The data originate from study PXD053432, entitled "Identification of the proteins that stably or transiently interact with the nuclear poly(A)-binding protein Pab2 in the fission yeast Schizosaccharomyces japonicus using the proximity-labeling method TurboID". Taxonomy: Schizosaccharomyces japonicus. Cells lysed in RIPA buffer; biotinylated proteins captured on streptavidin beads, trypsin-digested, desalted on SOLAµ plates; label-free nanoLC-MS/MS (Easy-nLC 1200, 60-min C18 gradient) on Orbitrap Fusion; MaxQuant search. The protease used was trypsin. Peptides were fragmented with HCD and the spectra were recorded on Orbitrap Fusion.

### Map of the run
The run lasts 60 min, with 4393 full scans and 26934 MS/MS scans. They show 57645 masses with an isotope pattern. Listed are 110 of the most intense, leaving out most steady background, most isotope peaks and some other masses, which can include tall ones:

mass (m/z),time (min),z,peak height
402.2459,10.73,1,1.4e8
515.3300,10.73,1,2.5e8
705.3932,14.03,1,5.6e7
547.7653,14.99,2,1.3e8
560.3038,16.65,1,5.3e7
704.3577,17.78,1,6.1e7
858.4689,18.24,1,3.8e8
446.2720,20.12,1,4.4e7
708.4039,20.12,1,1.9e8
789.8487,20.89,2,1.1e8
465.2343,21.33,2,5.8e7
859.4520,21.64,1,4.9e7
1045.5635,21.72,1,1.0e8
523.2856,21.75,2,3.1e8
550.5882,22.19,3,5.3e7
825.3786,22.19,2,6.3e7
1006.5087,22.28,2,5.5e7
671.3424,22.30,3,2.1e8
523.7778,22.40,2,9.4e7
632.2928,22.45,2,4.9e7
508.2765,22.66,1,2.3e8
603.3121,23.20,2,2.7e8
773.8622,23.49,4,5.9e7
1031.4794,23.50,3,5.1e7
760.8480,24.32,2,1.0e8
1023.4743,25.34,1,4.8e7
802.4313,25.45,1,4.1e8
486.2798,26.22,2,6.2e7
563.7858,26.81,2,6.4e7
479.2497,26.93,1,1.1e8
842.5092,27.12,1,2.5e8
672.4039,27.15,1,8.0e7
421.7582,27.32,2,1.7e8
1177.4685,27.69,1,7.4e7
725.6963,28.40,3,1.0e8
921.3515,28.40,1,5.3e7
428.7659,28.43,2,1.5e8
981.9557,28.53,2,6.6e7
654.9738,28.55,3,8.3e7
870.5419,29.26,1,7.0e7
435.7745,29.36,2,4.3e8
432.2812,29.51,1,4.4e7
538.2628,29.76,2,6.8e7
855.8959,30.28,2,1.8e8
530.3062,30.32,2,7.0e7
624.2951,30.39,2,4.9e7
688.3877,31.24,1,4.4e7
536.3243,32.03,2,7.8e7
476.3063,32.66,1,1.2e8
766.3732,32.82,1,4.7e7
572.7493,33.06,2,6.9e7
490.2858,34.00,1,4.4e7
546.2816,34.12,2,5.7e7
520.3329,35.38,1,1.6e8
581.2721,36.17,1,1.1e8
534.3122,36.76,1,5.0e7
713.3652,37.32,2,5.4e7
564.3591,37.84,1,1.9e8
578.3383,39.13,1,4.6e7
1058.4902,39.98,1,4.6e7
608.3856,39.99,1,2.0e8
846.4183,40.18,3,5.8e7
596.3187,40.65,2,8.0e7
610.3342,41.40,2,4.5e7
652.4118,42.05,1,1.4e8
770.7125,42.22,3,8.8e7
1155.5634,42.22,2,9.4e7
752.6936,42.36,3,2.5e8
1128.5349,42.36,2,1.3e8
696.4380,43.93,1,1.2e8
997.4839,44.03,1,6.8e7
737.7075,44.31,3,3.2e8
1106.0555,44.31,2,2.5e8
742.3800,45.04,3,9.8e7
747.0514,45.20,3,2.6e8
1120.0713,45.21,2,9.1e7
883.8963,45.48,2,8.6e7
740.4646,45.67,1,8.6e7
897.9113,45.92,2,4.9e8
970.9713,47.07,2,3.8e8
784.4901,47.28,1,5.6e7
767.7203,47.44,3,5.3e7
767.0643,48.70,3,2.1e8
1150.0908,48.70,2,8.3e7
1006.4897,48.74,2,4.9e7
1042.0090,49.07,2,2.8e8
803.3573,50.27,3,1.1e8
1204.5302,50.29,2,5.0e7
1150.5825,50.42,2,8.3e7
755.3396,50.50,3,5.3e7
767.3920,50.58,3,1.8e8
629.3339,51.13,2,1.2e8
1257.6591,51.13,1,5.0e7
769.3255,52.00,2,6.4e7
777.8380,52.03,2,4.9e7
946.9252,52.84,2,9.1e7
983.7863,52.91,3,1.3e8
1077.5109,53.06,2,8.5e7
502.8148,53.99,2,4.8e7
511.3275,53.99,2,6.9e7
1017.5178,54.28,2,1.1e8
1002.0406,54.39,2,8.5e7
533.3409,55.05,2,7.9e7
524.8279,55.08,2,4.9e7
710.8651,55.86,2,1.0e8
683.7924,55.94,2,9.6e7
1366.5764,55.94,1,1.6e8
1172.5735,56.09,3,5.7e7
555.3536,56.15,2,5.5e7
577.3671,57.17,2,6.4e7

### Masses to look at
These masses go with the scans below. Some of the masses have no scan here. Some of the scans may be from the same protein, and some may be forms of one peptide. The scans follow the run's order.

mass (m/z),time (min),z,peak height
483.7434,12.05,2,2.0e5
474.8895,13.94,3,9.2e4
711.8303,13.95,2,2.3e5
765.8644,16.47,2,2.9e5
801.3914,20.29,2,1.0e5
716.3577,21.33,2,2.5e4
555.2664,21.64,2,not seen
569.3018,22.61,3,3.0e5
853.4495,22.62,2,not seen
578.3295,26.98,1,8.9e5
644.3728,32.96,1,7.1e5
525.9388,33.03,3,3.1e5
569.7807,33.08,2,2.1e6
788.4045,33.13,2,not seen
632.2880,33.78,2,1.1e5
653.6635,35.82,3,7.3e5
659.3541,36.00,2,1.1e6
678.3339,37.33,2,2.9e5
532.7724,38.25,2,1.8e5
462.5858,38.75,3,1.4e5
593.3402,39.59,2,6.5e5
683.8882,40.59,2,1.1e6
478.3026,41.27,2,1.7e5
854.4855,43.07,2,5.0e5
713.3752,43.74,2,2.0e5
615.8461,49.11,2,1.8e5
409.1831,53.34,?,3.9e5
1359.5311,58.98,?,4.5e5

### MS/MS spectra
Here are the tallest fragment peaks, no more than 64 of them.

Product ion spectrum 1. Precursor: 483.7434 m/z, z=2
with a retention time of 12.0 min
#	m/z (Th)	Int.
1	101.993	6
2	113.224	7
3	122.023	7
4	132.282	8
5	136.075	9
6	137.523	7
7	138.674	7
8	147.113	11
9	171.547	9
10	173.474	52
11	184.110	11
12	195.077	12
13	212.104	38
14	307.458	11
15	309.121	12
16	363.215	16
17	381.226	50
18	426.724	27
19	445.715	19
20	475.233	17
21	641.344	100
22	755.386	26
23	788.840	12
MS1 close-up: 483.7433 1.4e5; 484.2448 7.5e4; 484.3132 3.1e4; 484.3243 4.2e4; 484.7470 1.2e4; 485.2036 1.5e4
Sequence: NPNPYPHK [very strong]
Ion assignments:
| m/z | ion |
|---|---|
| 147.113 | y1+ |
| 381.226 | y3+ |
| 641.344 | y5+ |
| 755.386 | y6+ |
| 426.724 | y7++ |
| 212.104 | b2+ |
| 363.215 | y3-H2O+ |
| 195.077 | b2-NH3+ |
| 309.121 | b3-NH3+ |
| 184.110 | a2+ |
| 475.233 | prec-NH3++ |
| 136.075 | immonium Y |

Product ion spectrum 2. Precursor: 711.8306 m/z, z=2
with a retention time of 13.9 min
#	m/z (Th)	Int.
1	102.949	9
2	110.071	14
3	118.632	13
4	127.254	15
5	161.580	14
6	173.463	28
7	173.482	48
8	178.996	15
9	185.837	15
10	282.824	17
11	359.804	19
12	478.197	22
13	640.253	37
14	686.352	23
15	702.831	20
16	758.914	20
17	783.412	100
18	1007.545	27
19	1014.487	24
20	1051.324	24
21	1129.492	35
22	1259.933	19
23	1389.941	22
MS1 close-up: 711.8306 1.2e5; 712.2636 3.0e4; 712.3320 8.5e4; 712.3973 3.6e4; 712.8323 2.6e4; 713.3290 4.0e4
Sequence: HGVDC[Carbamidomethyl]APPQTNAR [strong]
Ion assignments:
| m/z | ion |
|---|---|
| 686.352 | y6+ |
| 783.412 | y7+ |
| 1014.487 | y9+ |
| 1129.492 | y10+ |
| 640.253 | b6+ |
| 702.831 | prec-H2O++ |
| 110.071 | immonium H |

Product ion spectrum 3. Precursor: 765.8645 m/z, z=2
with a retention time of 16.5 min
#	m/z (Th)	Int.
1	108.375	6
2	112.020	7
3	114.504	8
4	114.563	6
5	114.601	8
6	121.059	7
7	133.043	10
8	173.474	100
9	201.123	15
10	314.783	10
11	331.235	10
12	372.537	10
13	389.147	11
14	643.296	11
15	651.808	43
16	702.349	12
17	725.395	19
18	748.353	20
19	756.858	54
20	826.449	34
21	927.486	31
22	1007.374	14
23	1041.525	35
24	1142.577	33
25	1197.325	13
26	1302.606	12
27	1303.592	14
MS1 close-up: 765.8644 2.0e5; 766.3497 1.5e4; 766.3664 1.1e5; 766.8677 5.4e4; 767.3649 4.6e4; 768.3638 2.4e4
Sequence: EVC[Carbamidomethyl]TNTTGHAEALK [very strong]
Ion assignments:
| m/z | ion |
|---|---|
| 331.235 | y3+ |
| 725.395 | y7+ |
| 826.449 | y8+ |
| 927.486 | y9+ |
| 1041.525 | y10+ |
| 1142.577 | y11+ |
| 1302.606 | y12+ |
| 651.808 | y12++ |
| 389.147 | b3+ |
| 643.296 | y12-NH3++ |
| 201.123 | a2+ |
| 756.858 | prec-H2O++ |
| 133.043 | immonium C(cam) |

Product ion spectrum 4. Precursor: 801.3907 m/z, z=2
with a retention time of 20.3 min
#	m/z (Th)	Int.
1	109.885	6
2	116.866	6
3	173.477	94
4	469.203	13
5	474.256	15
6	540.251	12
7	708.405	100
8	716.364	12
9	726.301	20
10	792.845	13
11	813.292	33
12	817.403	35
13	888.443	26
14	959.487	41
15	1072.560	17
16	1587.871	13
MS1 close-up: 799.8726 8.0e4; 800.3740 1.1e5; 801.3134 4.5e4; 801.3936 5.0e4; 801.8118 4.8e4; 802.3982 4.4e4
Sequence: AGSENALAAPQNETTK [strong]
Ion assignments:
| m/z | ion |
|---|---|
| 817.403 | y7+ |
| 888.443 | y8+ |
| 959.487 | y9+ |
| 1072.560 | y10+ |
| 469.203 | internal PQNE |

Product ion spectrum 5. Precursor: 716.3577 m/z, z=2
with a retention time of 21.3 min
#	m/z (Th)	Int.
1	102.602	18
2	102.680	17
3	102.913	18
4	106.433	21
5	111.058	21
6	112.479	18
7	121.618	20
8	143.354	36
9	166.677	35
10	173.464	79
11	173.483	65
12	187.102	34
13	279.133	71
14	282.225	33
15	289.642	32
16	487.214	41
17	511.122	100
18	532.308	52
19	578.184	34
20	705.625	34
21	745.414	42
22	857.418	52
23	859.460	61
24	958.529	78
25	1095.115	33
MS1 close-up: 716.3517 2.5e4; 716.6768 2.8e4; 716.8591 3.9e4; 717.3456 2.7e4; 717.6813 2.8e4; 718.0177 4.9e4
Sequence: SEEQVNNVTQGVK [strong]
Ion assignments:
| m/z | ion |
|---|---|
| 532.308 | y5+ |
| 745.414 | y7+ |
| 859.460 | y8+ |
| 958.529 | y9+ |

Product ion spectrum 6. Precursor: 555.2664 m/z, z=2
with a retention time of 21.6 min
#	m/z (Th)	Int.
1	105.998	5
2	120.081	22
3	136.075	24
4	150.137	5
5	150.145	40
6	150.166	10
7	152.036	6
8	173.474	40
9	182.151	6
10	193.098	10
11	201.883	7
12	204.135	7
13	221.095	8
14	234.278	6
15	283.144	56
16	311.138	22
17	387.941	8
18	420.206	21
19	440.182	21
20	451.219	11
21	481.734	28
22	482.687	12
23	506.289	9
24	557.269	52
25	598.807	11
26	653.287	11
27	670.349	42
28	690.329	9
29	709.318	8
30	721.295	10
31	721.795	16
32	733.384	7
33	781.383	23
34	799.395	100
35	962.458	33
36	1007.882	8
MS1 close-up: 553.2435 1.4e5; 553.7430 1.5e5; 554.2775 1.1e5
Sequence: FYEIHSEGK [very strong]
Ion assignments:
| m/z | ion |
|---|---|
| 204.135 | y2+ |
| 420.206 | y4+ |
| 557.269 | y5+ |
| 670.349 | y6+ |
| 799.395 | y7+ |
| 962.458 | y8+ |
| 481.734 | y8++ |
| 311.138 | b2+ |
| 440.182 | b3+ |
| 690.329 | b5+ |
| 781.383 | y7-H2O+ |
| 283.144 | a2+ |
| 120.081 | immonium F |
| 136.075 | immonium Y |

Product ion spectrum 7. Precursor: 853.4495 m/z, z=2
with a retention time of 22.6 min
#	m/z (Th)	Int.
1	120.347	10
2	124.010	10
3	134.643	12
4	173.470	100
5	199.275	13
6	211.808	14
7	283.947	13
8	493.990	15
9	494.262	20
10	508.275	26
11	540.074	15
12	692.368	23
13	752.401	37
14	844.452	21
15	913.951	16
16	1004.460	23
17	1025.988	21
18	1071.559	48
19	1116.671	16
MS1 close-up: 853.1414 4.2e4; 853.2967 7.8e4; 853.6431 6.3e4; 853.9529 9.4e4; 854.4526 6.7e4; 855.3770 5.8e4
Sequence: TTVGYIGGHKPTPSYK [strong]
Ion assignments:
| m/z | ion |
|---|---|
| 494.262 | y4+ |
| 1071.559 | y10+ |
| 752.401 | y14++ |
| 692.368 | b7+ |
| 844.452 | prec-H2O++ |

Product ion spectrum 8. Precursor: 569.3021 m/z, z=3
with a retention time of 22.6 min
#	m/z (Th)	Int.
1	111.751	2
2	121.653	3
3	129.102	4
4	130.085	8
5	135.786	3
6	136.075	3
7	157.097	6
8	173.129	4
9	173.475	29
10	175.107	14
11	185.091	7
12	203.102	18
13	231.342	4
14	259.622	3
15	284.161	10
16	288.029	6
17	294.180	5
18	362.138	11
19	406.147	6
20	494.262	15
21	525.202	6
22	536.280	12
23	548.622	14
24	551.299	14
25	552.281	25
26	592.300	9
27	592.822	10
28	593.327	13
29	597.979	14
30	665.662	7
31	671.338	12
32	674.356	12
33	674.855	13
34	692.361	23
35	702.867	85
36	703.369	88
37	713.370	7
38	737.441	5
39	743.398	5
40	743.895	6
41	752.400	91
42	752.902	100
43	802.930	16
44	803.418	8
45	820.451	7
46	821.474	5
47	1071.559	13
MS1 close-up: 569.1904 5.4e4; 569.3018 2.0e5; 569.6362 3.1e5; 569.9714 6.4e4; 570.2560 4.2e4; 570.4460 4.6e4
Same neutral mass as scan 7, at another charge and at about the same time. Recurring here: scan 7's b7+, y4+, y10+ and y14++.
Sequence: TTVGYIGGHKPTPSYK [very strong]
Ion assignments:
| m/z | ion |
|---|---|
| 494.262 | y4+ |
| 820.451 | y7+ |
| 1071.559 | y10+ |
| 536.280 | y10++ |
| 592.822 | y11++ |
| 674.356 | y12++ |
| 702.867 | y13++ |
| 752.400 | y14++ |
| 802.930 | y15++ |
| 203.102 | b2+ |
| 692.361 | b7+ |
| 129.102 | y1-H2O+ |
| 130.085 | y1-NH3+ |
| 743.398 | y14-H2O++ |
| 185.091 | b2-H2O+ |
| 284.161 | b3-H2O+ |
| 175.107 | a2+ |
| 157.097 | internal VG |
| 136.075 | immonium Y |
| 593.327 | y11++ isotope |
| 674.855 | y12++ isotope |
| 703.369 | y13++ isotope |
| 743.895 | y14-H2O++ isotope |
| 752.902 | y14++ isotope |

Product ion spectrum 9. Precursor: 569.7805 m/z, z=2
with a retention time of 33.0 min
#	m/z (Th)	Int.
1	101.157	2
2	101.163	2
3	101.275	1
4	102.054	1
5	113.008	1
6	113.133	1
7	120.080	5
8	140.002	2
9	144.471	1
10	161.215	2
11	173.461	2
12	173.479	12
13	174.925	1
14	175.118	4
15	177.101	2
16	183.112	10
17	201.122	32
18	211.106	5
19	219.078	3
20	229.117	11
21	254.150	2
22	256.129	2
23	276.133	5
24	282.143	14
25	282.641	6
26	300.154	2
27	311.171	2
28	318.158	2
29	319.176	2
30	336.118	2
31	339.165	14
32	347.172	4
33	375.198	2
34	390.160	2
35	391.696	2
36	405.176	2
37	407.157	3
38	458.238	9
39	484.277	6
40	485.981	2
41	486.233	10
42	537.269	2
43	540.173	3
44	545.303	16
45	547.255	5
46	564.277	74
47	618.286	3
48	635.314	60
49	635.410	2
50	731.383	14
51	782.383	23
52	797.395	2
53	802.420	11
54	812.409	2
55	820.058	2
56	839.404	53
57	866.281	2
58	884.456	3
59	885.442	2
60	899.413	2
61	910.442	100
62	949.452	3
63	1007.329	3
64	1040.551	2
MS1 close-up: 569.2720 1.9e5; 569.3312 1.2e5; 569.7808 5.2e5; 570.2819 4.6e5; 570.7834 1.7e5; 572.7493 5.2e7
Sequence: EVAGFAPYER [very strong]
Ion assignments:
| m/z | ion |
|---|---|
| 175.118 | y1+ |
| 564.277 | y4+ |
| 635.314 | y5+ |
| 318.158 | y5++ |
| 782.383 | y6+ |
| 391.696 | y6++ |
| 839.404 | y7+ |
| 910.442 | y8+ |
| 229.117 | b2+ |
| 300.154 | b3+ |
| 547.255 | y4-NH3+ |
| 618.286 | y5-NH3+ |
| 211.106 | b2-H2O+ |
| 282.143 | b3-H2O+ |
| 339.165 | b4-H2O+ |
| 486.233 | b5-H2O+ |
| 102.054 | a1+ |
| 201.122 | a2+ |
| 276.133 | internal AGF |
| 347.172 | internal AGFA |
| 120.080 | immonium F |

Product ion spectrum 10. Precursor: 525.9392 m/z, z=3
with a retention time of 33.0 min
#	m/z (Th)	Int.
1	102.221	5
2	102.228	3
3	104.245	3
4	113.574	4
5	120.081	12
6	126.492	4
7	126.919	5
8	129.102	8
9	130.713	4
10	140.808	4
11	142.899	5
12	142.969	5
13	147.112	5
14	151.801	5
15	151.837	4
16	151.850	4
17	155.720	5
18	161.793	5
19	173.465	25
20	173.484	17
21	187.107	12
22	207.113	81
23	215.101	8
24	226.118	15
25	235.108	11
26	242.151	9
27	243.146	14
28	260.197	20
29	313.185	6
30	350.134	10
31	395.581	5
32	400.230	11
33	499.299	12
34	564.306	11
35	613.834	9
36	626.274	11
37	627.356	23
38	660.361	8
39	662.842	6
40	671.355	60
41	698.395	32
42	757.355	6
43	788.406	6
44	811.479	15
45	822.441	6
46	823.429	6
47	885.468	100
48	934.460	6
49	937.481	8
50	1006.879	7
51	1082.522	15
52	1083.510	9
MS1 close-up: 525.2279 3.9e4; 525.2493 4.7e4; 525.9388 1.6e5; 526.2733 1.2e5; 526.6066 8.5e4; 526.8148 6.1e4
Sequence: SFDVNKPGAGVEDLK [very strong]
Ion assignments:
| m/z | ion |
|---|---|
| 147.112 | y1+ |
| 260.197 | y2+ |
| 660.361 | y6+ |
| 885.468 | y9+ |
| 564.306 | y11++ |
| 613.834 | y12++ |
| 671.355 | y13++ |
| 235.108 | b2+ |
| 350.134 | b3+ |
| 129.102 | y1-H2O+ |
| 662.842 | y13-NH3++ |
| 207.113 | a2+ |
| 788.406 | prec++ |
| 187.107 | internal DV-CO |
| 215.101 | internal DV |
| 226.118 | internal PGA |
| 243.146 | internal NK |
| 120.081 | immonium F |

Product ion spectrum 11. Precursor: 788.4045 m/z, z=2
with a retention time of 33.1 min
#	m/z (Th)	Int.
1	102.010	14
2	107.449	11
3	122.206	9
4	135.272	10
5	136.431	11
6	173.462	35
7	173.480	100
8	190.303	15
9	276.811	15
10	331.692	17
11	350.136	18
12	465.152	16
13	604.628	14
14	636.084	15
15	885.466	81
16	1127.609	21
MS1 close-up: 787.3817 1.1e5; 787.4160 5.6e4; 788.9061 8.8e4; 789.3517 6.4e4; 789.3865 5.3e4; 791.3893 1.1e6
Sequence: SFDVNKPGAGVEDLK [weak]
Ion assignments:
| m/z | ion |
|---|---|
| 885.466 | y9+ |
| 1127.609 | y11+ |
| 350.136 | b3+ |

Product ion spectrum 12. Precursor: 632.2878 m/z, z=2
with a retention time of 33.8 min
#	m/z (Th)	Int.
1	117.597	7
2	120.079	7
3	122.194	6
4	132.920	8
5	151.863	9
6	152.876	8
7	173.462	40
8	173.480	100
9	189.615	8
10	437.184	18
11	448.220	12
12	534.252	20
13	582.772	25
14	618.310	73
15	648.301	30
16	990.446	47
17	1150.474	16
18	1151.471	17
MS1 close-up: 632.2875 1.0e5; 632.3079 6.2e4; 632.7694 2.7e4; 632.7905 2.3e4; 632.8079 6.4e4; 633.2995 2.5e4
Sequence: LC[Carbamidomethyl]DQVAEWDK [strong]
Ion assignments:
| m/z | ion |
|---|---|
| 448.220 | y3+ |
| 648.301 | y5+ |
| 990.446 | y8+ |
| 1150.474 | y9+ |
| 1151.471 | y9+ isotope |

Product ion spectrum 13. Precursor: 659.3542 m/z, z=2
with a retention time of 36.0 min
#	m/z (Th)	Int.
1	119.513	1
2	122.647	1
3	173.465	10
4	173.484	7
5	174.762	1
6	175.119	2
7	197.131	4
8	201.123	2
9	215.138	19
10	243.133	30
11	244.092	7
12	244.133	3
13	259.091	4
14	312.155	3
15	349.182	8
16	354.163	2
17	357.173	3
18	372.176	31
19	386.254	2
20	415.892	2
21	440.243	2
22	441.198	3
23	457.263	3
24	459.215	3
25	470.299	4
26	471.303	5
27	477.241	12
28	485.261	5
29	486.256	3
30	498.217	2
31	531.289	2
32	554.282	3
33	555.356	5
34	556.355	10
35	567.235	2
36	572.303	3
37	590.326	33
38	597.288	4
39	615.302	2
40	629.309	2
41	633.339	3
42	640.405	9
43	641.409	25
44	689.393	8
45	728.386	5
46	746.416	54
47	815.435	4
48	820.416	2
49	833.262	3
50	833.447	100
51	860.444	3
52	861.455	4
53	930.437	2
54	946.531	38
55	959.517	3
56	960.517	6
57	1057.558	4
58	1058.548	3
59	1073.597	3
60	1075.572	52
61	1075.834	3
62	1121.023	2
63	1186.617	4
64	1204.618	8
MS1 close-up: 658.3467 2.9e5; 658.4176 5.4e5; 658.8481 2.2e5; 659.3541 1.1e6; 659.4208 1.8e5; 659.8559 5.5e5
Sequence: IEELSGVIQSSR [very strong]
Ion assignments:
| m/z | ion |
|---|---|
| 175.119 | y1+ |
| 349.182 | y3+ |
| 477.241 | y4+ |
| 590.326 | y5+ |
| 689.393 | y6+ |
| 746.416 | y7+ |
| 833.447 | y8+ |
| 946.531 | y9+ |
| 1075.572 | y10+ |
| 1204.618 | y11+ |
| 243.133 | b2+ |
| 372.176 | b3+ |
| 485.261 | b4+ |
| 629.309 | b6+ |
| 728.386 | b7+ |
| 815.435 | y8-H2O+ |
| 1057.558 | y10-H2O+ |
| 1058.548 | y10-NH3+ |
| 354.163 | b3-H2O+ |
| 554.282 | b5-H2O+ |
| 215.138 | a2+ |
| 457.263 | a4+ |
| 201.123 | internal LS |
| 259.091 | internal EE |

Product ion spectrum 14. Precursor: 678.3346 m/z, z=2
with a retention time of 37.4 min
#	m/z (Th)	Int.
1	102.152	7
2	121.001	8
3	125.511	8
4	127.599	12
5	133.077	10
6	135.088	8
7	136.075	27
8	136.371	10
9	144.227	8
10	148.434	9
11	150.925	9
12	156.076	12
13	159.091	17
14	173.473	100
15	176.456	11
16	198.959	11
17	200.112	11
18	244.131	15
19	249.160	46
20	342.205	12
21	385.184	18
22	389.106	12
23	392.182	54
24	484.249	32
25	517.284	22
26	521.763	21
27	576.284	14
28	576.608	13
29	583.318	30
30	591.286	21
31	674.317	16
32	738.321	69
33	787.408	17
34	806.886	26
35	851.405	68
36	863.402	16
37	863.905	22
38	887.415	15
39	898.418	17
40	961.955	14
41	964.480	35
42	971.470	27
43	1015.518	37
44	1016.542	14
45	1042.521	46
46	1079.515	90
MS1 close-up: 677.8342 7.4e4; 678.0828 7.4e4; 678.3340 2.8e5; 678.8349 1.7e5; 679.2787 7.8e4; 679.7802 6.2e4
Sequence: YLDLIM[Oxidation]NNSTR [very strong]
Ion assignments:
| m/z | ion |
|---|---|
| 591.286 | y5+ |
| 738.321 | y6+ |
| 851.405 | y7+ |
| 964.480 | y8+ |
| 1079.515 | y9+ |
| 392.182 | b3+ |
| 787.408 | y7-CH4SO+ |
| 1015.518 | y9-CH4SO+ |
| 249.160 | a2+ |
| 342.205 | internal LDL |
| 136.075 | immonium Y |

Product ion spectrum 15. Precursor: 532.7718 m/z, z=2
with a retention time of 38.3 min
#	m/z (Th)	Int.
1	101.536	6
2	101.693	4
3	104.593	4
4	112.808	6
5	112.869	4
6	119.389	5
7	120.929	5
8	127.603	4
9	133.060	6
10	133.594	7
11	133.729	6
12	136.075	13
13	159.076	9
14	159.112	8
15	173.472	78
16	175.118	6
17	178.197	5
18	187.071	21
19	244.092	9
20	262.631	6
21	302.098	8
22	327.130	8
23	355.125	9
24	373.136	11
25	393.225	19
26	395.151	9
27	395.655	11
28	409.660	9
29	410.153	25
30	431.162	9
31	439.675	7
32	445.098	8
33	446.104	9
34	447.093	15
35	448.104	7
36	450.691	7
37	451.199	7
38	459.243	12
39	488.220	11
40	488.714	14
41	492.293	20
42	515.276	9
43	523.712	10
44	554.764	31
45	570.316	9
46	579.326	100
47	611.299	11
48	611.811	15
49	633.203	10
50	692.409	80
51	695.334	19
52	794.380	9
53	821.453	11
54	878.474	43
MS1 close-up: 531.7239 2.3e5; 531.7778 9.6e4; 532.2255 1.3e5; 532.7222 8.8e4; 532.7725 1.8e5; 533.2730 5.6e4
Sequence: ADGELSVFAR [very strong]
Ion assignments:
| m/z | ion |
|---|---|
| 175.118 | y1+ |
| 393.225 | y3+ |
| 492.293 | y4+ |
| 579.326 | y5+ |
| 692.409 | y6+ |
| 821.453 | y7+ |
| 878.474 | y8+ |
| 187.071 | b2+ |
| 244.092 | b3+ |
| 373.136 | b4+ |
| 355.125 | b4-H2O+ |
| 159.076 | a2+ |
| 302.098 | internal DGE |

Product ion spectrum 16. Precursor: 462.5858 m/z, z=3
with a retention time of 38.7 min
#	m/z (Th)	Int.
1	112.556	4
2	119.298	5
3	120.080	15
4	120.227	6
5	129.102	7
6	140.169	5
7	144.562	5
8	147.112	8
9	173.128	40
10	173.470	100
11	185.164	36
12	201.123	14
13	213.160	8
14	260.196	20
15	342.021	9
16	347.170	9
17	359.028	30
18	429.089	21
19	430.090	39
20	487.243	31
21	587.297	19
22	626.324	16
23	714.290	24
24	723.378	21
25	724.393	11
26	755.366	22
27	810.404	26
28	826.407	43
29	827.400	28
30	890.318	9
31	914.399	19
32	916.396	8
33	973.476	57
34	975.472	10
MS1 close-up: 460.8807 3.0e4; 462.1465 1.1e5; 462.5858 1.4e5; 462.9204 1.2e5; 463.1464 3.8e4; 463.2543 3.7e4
Sequence: IVSLFAEHNDLK [very strong]
Ion assignments:
| m/z | ion |
|---|---|
| 147.112 | y1+ |
| 260.196 | y2+ |
| 626.324 | y5+ |
| 755.366 | y6+ |
| 826.407 | y7+ |
| 973.476 | y8+ |
| 487.243 | y8++ |
| 587.297 | y10++ |
| 213.160 | b2+ |
| 129.102 | y1-H2O+ |
| 185.164 | a2+ |
| 120.080 | immonium F |

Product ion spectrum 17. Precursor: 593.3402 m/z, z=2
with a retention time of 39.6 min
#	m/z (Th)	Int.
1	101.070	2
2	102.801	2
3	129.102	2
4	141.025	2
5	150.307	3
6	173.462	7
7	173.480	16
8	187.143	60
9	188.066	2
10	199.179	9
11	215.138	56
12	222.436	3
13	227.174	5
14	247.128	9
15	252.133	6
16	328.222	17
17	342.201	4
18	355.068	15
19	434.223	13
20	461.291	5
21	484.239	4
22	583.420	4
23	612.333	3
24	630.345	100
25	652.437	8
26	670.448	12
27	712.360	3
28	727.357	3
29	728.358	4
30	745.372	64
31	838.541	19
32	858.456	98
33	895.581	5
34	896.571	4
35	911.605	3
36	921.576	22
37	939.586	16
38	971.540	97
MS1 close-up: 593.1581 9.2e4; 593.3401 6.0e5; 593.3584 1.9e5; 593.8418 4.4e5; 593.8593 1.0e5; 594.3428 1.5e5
Sequence: TLILDPVTGEK [very strong]
Ion assignments:
| m/z | ion |
|---|---|
| 434.223 | y4+ |
| 630.345 | y6+ |
| 745.372 | y7+ |
| 858.456 | y8+ |
| 971.540 | y9+ |
| 215.138 | b2+ |
| 328.222 | b3+ |
| 129.102 | y1-H2O+ |
| 612.333 | y6-H2O+ |
| 727.357 | y7-H2O+ |
| 187.143 | a2+ |
| 199.179 | internal LI-CO |
| 227.174 | internal LI |
| 342.201 | internal ILD |
| 484.239 | internal PVTGE |

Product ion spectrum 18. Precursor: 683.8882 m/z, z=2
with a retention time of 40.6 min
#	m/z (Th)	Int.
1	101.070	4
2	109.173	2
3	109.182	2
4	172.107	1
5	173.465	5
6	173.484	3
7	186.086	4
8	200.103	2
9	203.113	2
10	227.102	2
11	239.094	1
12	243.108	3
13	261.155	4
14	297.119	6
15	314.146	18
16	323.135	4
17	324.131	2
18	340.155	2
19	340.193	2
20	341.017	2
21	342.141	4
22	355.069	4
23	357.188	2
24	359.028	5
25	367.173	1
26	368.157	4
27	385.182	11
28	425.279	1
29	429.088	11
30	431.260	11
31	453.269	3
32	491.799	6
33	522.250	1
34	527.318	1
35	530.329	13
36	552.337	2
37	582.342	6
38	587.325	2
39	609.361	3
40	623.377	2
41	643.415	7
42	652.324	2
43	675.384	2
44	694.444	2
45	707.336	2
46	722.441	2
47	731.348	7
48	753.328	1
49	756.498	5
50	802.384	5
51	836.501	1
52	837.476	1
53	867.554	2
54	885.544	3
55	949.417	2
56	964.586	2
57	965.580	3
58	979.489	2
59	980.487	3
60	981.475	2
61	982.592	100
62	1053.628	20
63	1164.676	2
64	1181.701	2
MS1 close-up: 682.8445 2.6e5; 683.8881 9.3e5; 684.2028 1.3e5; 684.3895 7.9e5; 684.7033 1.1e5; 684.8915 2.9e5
Sequence: ANQAPELIVGLNK [very strong]
Ion assignments:
| m/z | ion |
|---|---|
| 261.155 | y2+ |
| 431.260 | y4+ |
| 530.329 | y5+ |
| 643.415 | y6+ |
| 756.498 | y7+ |
| 885.544 | y8+ |
| 982.592 | y9+ |
| 491.799 | y9++ |
| 1053.628 | y10+ |
| 527.318 | y10++ |
| 186.086 | b2+ |
| 314.146 | b3+ |
| 385.182 | b4+ |
| 964.586 | y9-H2O+ |
| 582.342 | y11-H2O++ |
| 297.119 | b3-NH3+ |
| 367.173 | b4-H2O+ |
| 368.157 | b4-NH3+ |
| 707.336 | b7-NH3+ |
| 357.188 | a4+ |
| 172.107 | internal QA-CO |
| 200.103 | internal QA |
| 227.102 | internal PE |
| 243.108 | internal NQ |
| 453.269 | internal PELI |
| 552.337 | internal PELIV |
| 609.361 | internal PELIVG |
| 101.070 | immonium Q |

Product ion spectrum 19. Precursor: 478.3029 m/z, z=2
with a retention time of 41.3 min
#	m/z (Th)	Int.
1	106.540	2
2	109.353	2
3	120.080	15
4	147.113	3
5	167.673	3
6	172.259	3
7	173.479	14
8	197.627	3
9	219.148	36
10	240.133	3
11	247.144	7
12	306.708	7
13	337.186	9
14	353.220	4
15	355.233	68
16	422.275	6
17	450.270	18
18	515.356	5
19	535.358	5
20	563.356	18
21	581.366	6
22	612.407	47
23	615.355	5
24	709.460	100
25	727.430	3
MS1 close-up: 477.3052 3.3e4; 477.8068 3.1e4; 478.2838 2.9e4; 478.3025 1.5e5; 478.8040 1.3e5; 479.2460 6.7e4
Sequence: FVPPAAILK [moderate]
Ion assignments:
| m/z | ion |
|---|---|
| 147.113 | y1+ |
| 515.356 | y5+ |
| 612.407 | y6+ |
| 306.708 | y6++ |
| 709.460 | y7+ |
| 355.233 | y7++ |
| 247.144 | b2+ |
| 219.148 | a2+ |
| 240.133 | internal PAA |
| 337.186 | internal PPAA |
| 353.220 | internal PAAI |
| 450.270 | internal PPAAI |
| 563.356 | internal PPAAIL |
| 120.080 | immonium F |

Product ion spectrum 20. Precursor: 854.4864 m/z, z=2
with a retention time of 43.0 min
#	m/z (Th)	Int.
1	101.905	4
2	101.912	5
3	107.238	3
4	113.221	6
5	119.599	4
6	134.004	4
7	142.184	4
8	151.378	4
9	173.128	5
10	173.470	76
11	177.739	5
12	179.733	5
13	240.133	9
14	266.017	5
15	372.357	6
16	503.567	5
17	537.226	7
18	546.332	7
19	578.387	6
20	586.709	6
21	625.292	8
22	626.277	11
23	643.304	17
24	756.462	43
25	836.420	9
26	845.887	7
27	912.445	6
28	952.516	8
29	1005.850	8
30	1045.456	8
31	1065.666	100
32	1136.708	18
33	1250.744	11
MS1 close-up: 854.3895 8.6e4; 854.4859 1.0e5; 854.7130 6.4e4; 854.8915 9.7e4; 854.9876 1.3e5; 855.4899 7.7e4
Sequence: GTVAENAPIVPISAQLK [strong]
Ion assignments:
| m/z | ion |
|---|---|
| 546.332 | y5+ |
| 756.462 | y7+ |
| 1065.666 | y10+ |
| 1136.708 | y11+ |
| 1250.744 | y12+ |
| 643.304 | b7+ |
| 952.516 | b10+ |
| 240.133 | b3-H2O+ |
| 625.292 | b7-H2O+ |
| 626.277 | b7-NH3+ |
| 836.420 | b9-NH3+ |

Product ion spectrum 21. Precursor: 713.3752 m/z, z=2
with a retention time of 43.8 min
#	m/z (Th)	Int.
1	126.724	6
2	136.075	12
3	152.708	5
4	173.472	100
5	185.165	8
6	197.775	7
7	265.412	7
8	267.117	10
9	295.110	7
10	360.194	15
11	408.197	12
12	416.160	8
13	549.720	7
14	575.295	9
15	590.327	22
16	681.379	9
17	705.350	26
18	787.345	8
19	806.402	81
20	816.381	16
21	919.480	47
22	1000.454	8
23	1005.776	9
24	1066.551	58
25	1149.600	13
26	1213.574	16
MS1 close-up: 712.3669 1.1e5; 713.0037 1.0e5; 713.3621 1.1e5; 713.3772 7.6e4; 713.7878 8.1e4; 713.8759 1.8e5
Sequence: LVM[Oxidation]FLTDSNTIR [very strong]
Ion assignments:
| m/z | ion |
|---|---|
| 590.327 | y5+ |
| 705.350 | y6+ |
| 806.402 | y7+ |
| 919.480 | y8+ |
| 1066.551 | y9+ |
| 1213.574 | y10+ |
| 360.194 | b3+ |
| 185.165 | a2+ |
| 267.117 | internal M[Oxidation]F-CO |
| 295.110 | internal M[Oxidation]F |
| 408.197 | internal M[Oxidation]FL |

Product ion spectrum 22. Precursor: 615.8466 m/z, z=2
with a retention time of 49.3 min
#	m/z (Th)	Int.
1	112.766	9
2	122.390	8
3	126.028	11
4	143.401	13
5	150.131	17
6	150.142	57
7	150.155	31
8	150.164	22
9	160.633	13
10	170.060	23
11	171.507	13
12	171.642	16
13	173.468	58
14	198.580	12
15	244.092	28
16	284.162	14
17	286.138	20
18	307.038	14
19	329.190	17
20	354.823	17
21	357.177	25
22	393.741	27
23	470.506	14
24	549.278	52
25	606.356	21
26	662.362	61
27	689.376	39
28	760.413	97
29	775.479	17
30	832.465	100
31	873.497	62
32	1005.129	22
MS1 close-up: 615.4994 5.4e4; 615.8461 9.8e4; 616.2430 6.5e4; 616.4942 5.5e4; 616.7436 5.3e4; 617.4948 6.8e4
Sequence: GDIIGIIGYPGR [strong]
Ion assignments:
| m/z | ion |
|---|---|
| 329.190 | y3+ |
| 549.278 | y5+ |
| 662.362 | y6+ |
| 832.465 | y8+ |
| 286.138 | b3+ |
Another precursor seems to contribute: DAGLIAGMNVLR, charge 2, m/z 615.34; its peaks: b3+ 244.092, b4+ 357.177, y6+ 689.376, y7+ 760.413, y8+ 873.497

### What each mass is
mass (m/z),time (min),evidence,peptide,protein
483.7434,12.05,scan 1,NPNPYPHK,krs1
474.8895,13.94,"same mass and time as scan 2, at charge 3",HGVDC[Carbamidomethyl]APPQTNAR,krs1
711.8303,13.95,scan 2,HGVDC[Carbamidomethyl]APPQTNAR,krs1
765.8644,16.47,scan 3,EVC[Carbamidomethyl]TNTTGHAEALK,mxr1
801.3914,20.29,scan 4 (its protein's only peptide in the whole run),AGSENALAAPQNETTK,Zf-AN1 type zinc finger protein (B6K604) (rests on one peptide)
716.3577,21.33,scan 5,SEEQVNNVTQGVK,krs1
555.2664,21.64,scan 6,FYEIHSEGK,krs1
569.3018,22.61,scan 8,TTVGYIGGHKPTPSYK,mxr1
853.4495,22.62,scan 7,TTVGYIGGHKPTPSYK,mxr1
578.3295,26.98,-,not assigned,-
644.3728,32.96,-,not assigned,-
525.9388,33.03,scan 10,SFDVNKPGAGVEDLK,tif213
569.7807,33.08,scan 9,EVAGFAPYER,rpl36a
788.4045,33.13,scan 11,SFDVNKPGAGVEDLK (uncertain),"tif213, if the peptide is right"
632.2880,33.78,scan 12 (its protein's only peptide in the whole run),LC[Carbamidomethyl]DQVAEWDK,nsp1 (rests on one peptide)
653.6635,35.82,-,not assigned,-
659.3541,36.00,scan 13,IEELSGVIQSSR,rpl36a
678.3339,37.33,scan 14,YLDLIM[Oxidation]NNSTR,krs1
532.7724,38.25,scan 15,ADGELSVFAR,krs1
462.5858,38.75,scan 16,IVSLFAEHNDLK,tif213
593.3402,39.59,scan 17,TLILDPVTGEK,krs1
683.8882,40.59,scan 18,ANQAPELIVGLNK,rpl36a
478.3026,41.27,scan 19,FVPPAAILK (uncertain),"mxr1, if the peptide is right"
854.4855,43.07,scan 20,GTVAENAPIVPISAQLK,tif213
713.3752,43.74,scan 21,LVM[Oxidation]FLTDSNTIR,krs1
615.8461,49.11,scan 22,GDIIGIIGYPGR,krs1
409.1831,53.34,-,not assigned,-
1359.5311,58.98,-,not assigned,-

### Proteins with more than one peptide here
- Scans 1, 2, 5, 6, 14, 15, 17, 21 and 22: 9 peptides of Lysine--tRNA ligase (krs1, B6JVS2). These scans cover residues 2-25, 90-97, 143-151, 177-188, 195-204, 234-244, 433-445 and 557-568 of its 590 residues.
- Scans 3, 7 and 8: 2 peptides of peptide-methionine (S)-S-oxide reductase (mxr1, B6JVK5). These scans cover residues 31-60 of its 169 residues. Scan 19 may belong here too.
- Scans 9, 13 and 18: 3 peptides of 60S ribosomal protein L36 (rpl36a, B6K1L0). These scans cover residues 2-14, 47-56 and 88-99 of its 102 residues.
- Scans 10, 16 and 20: 3 peptides of Eukaryotic translation initiation factor 2 subunit gamma (tif213, B6JVQ1). These scans cover residues 195-211, 243-257 and 300-311 of its 448 residues. Scan 11 may belong here too.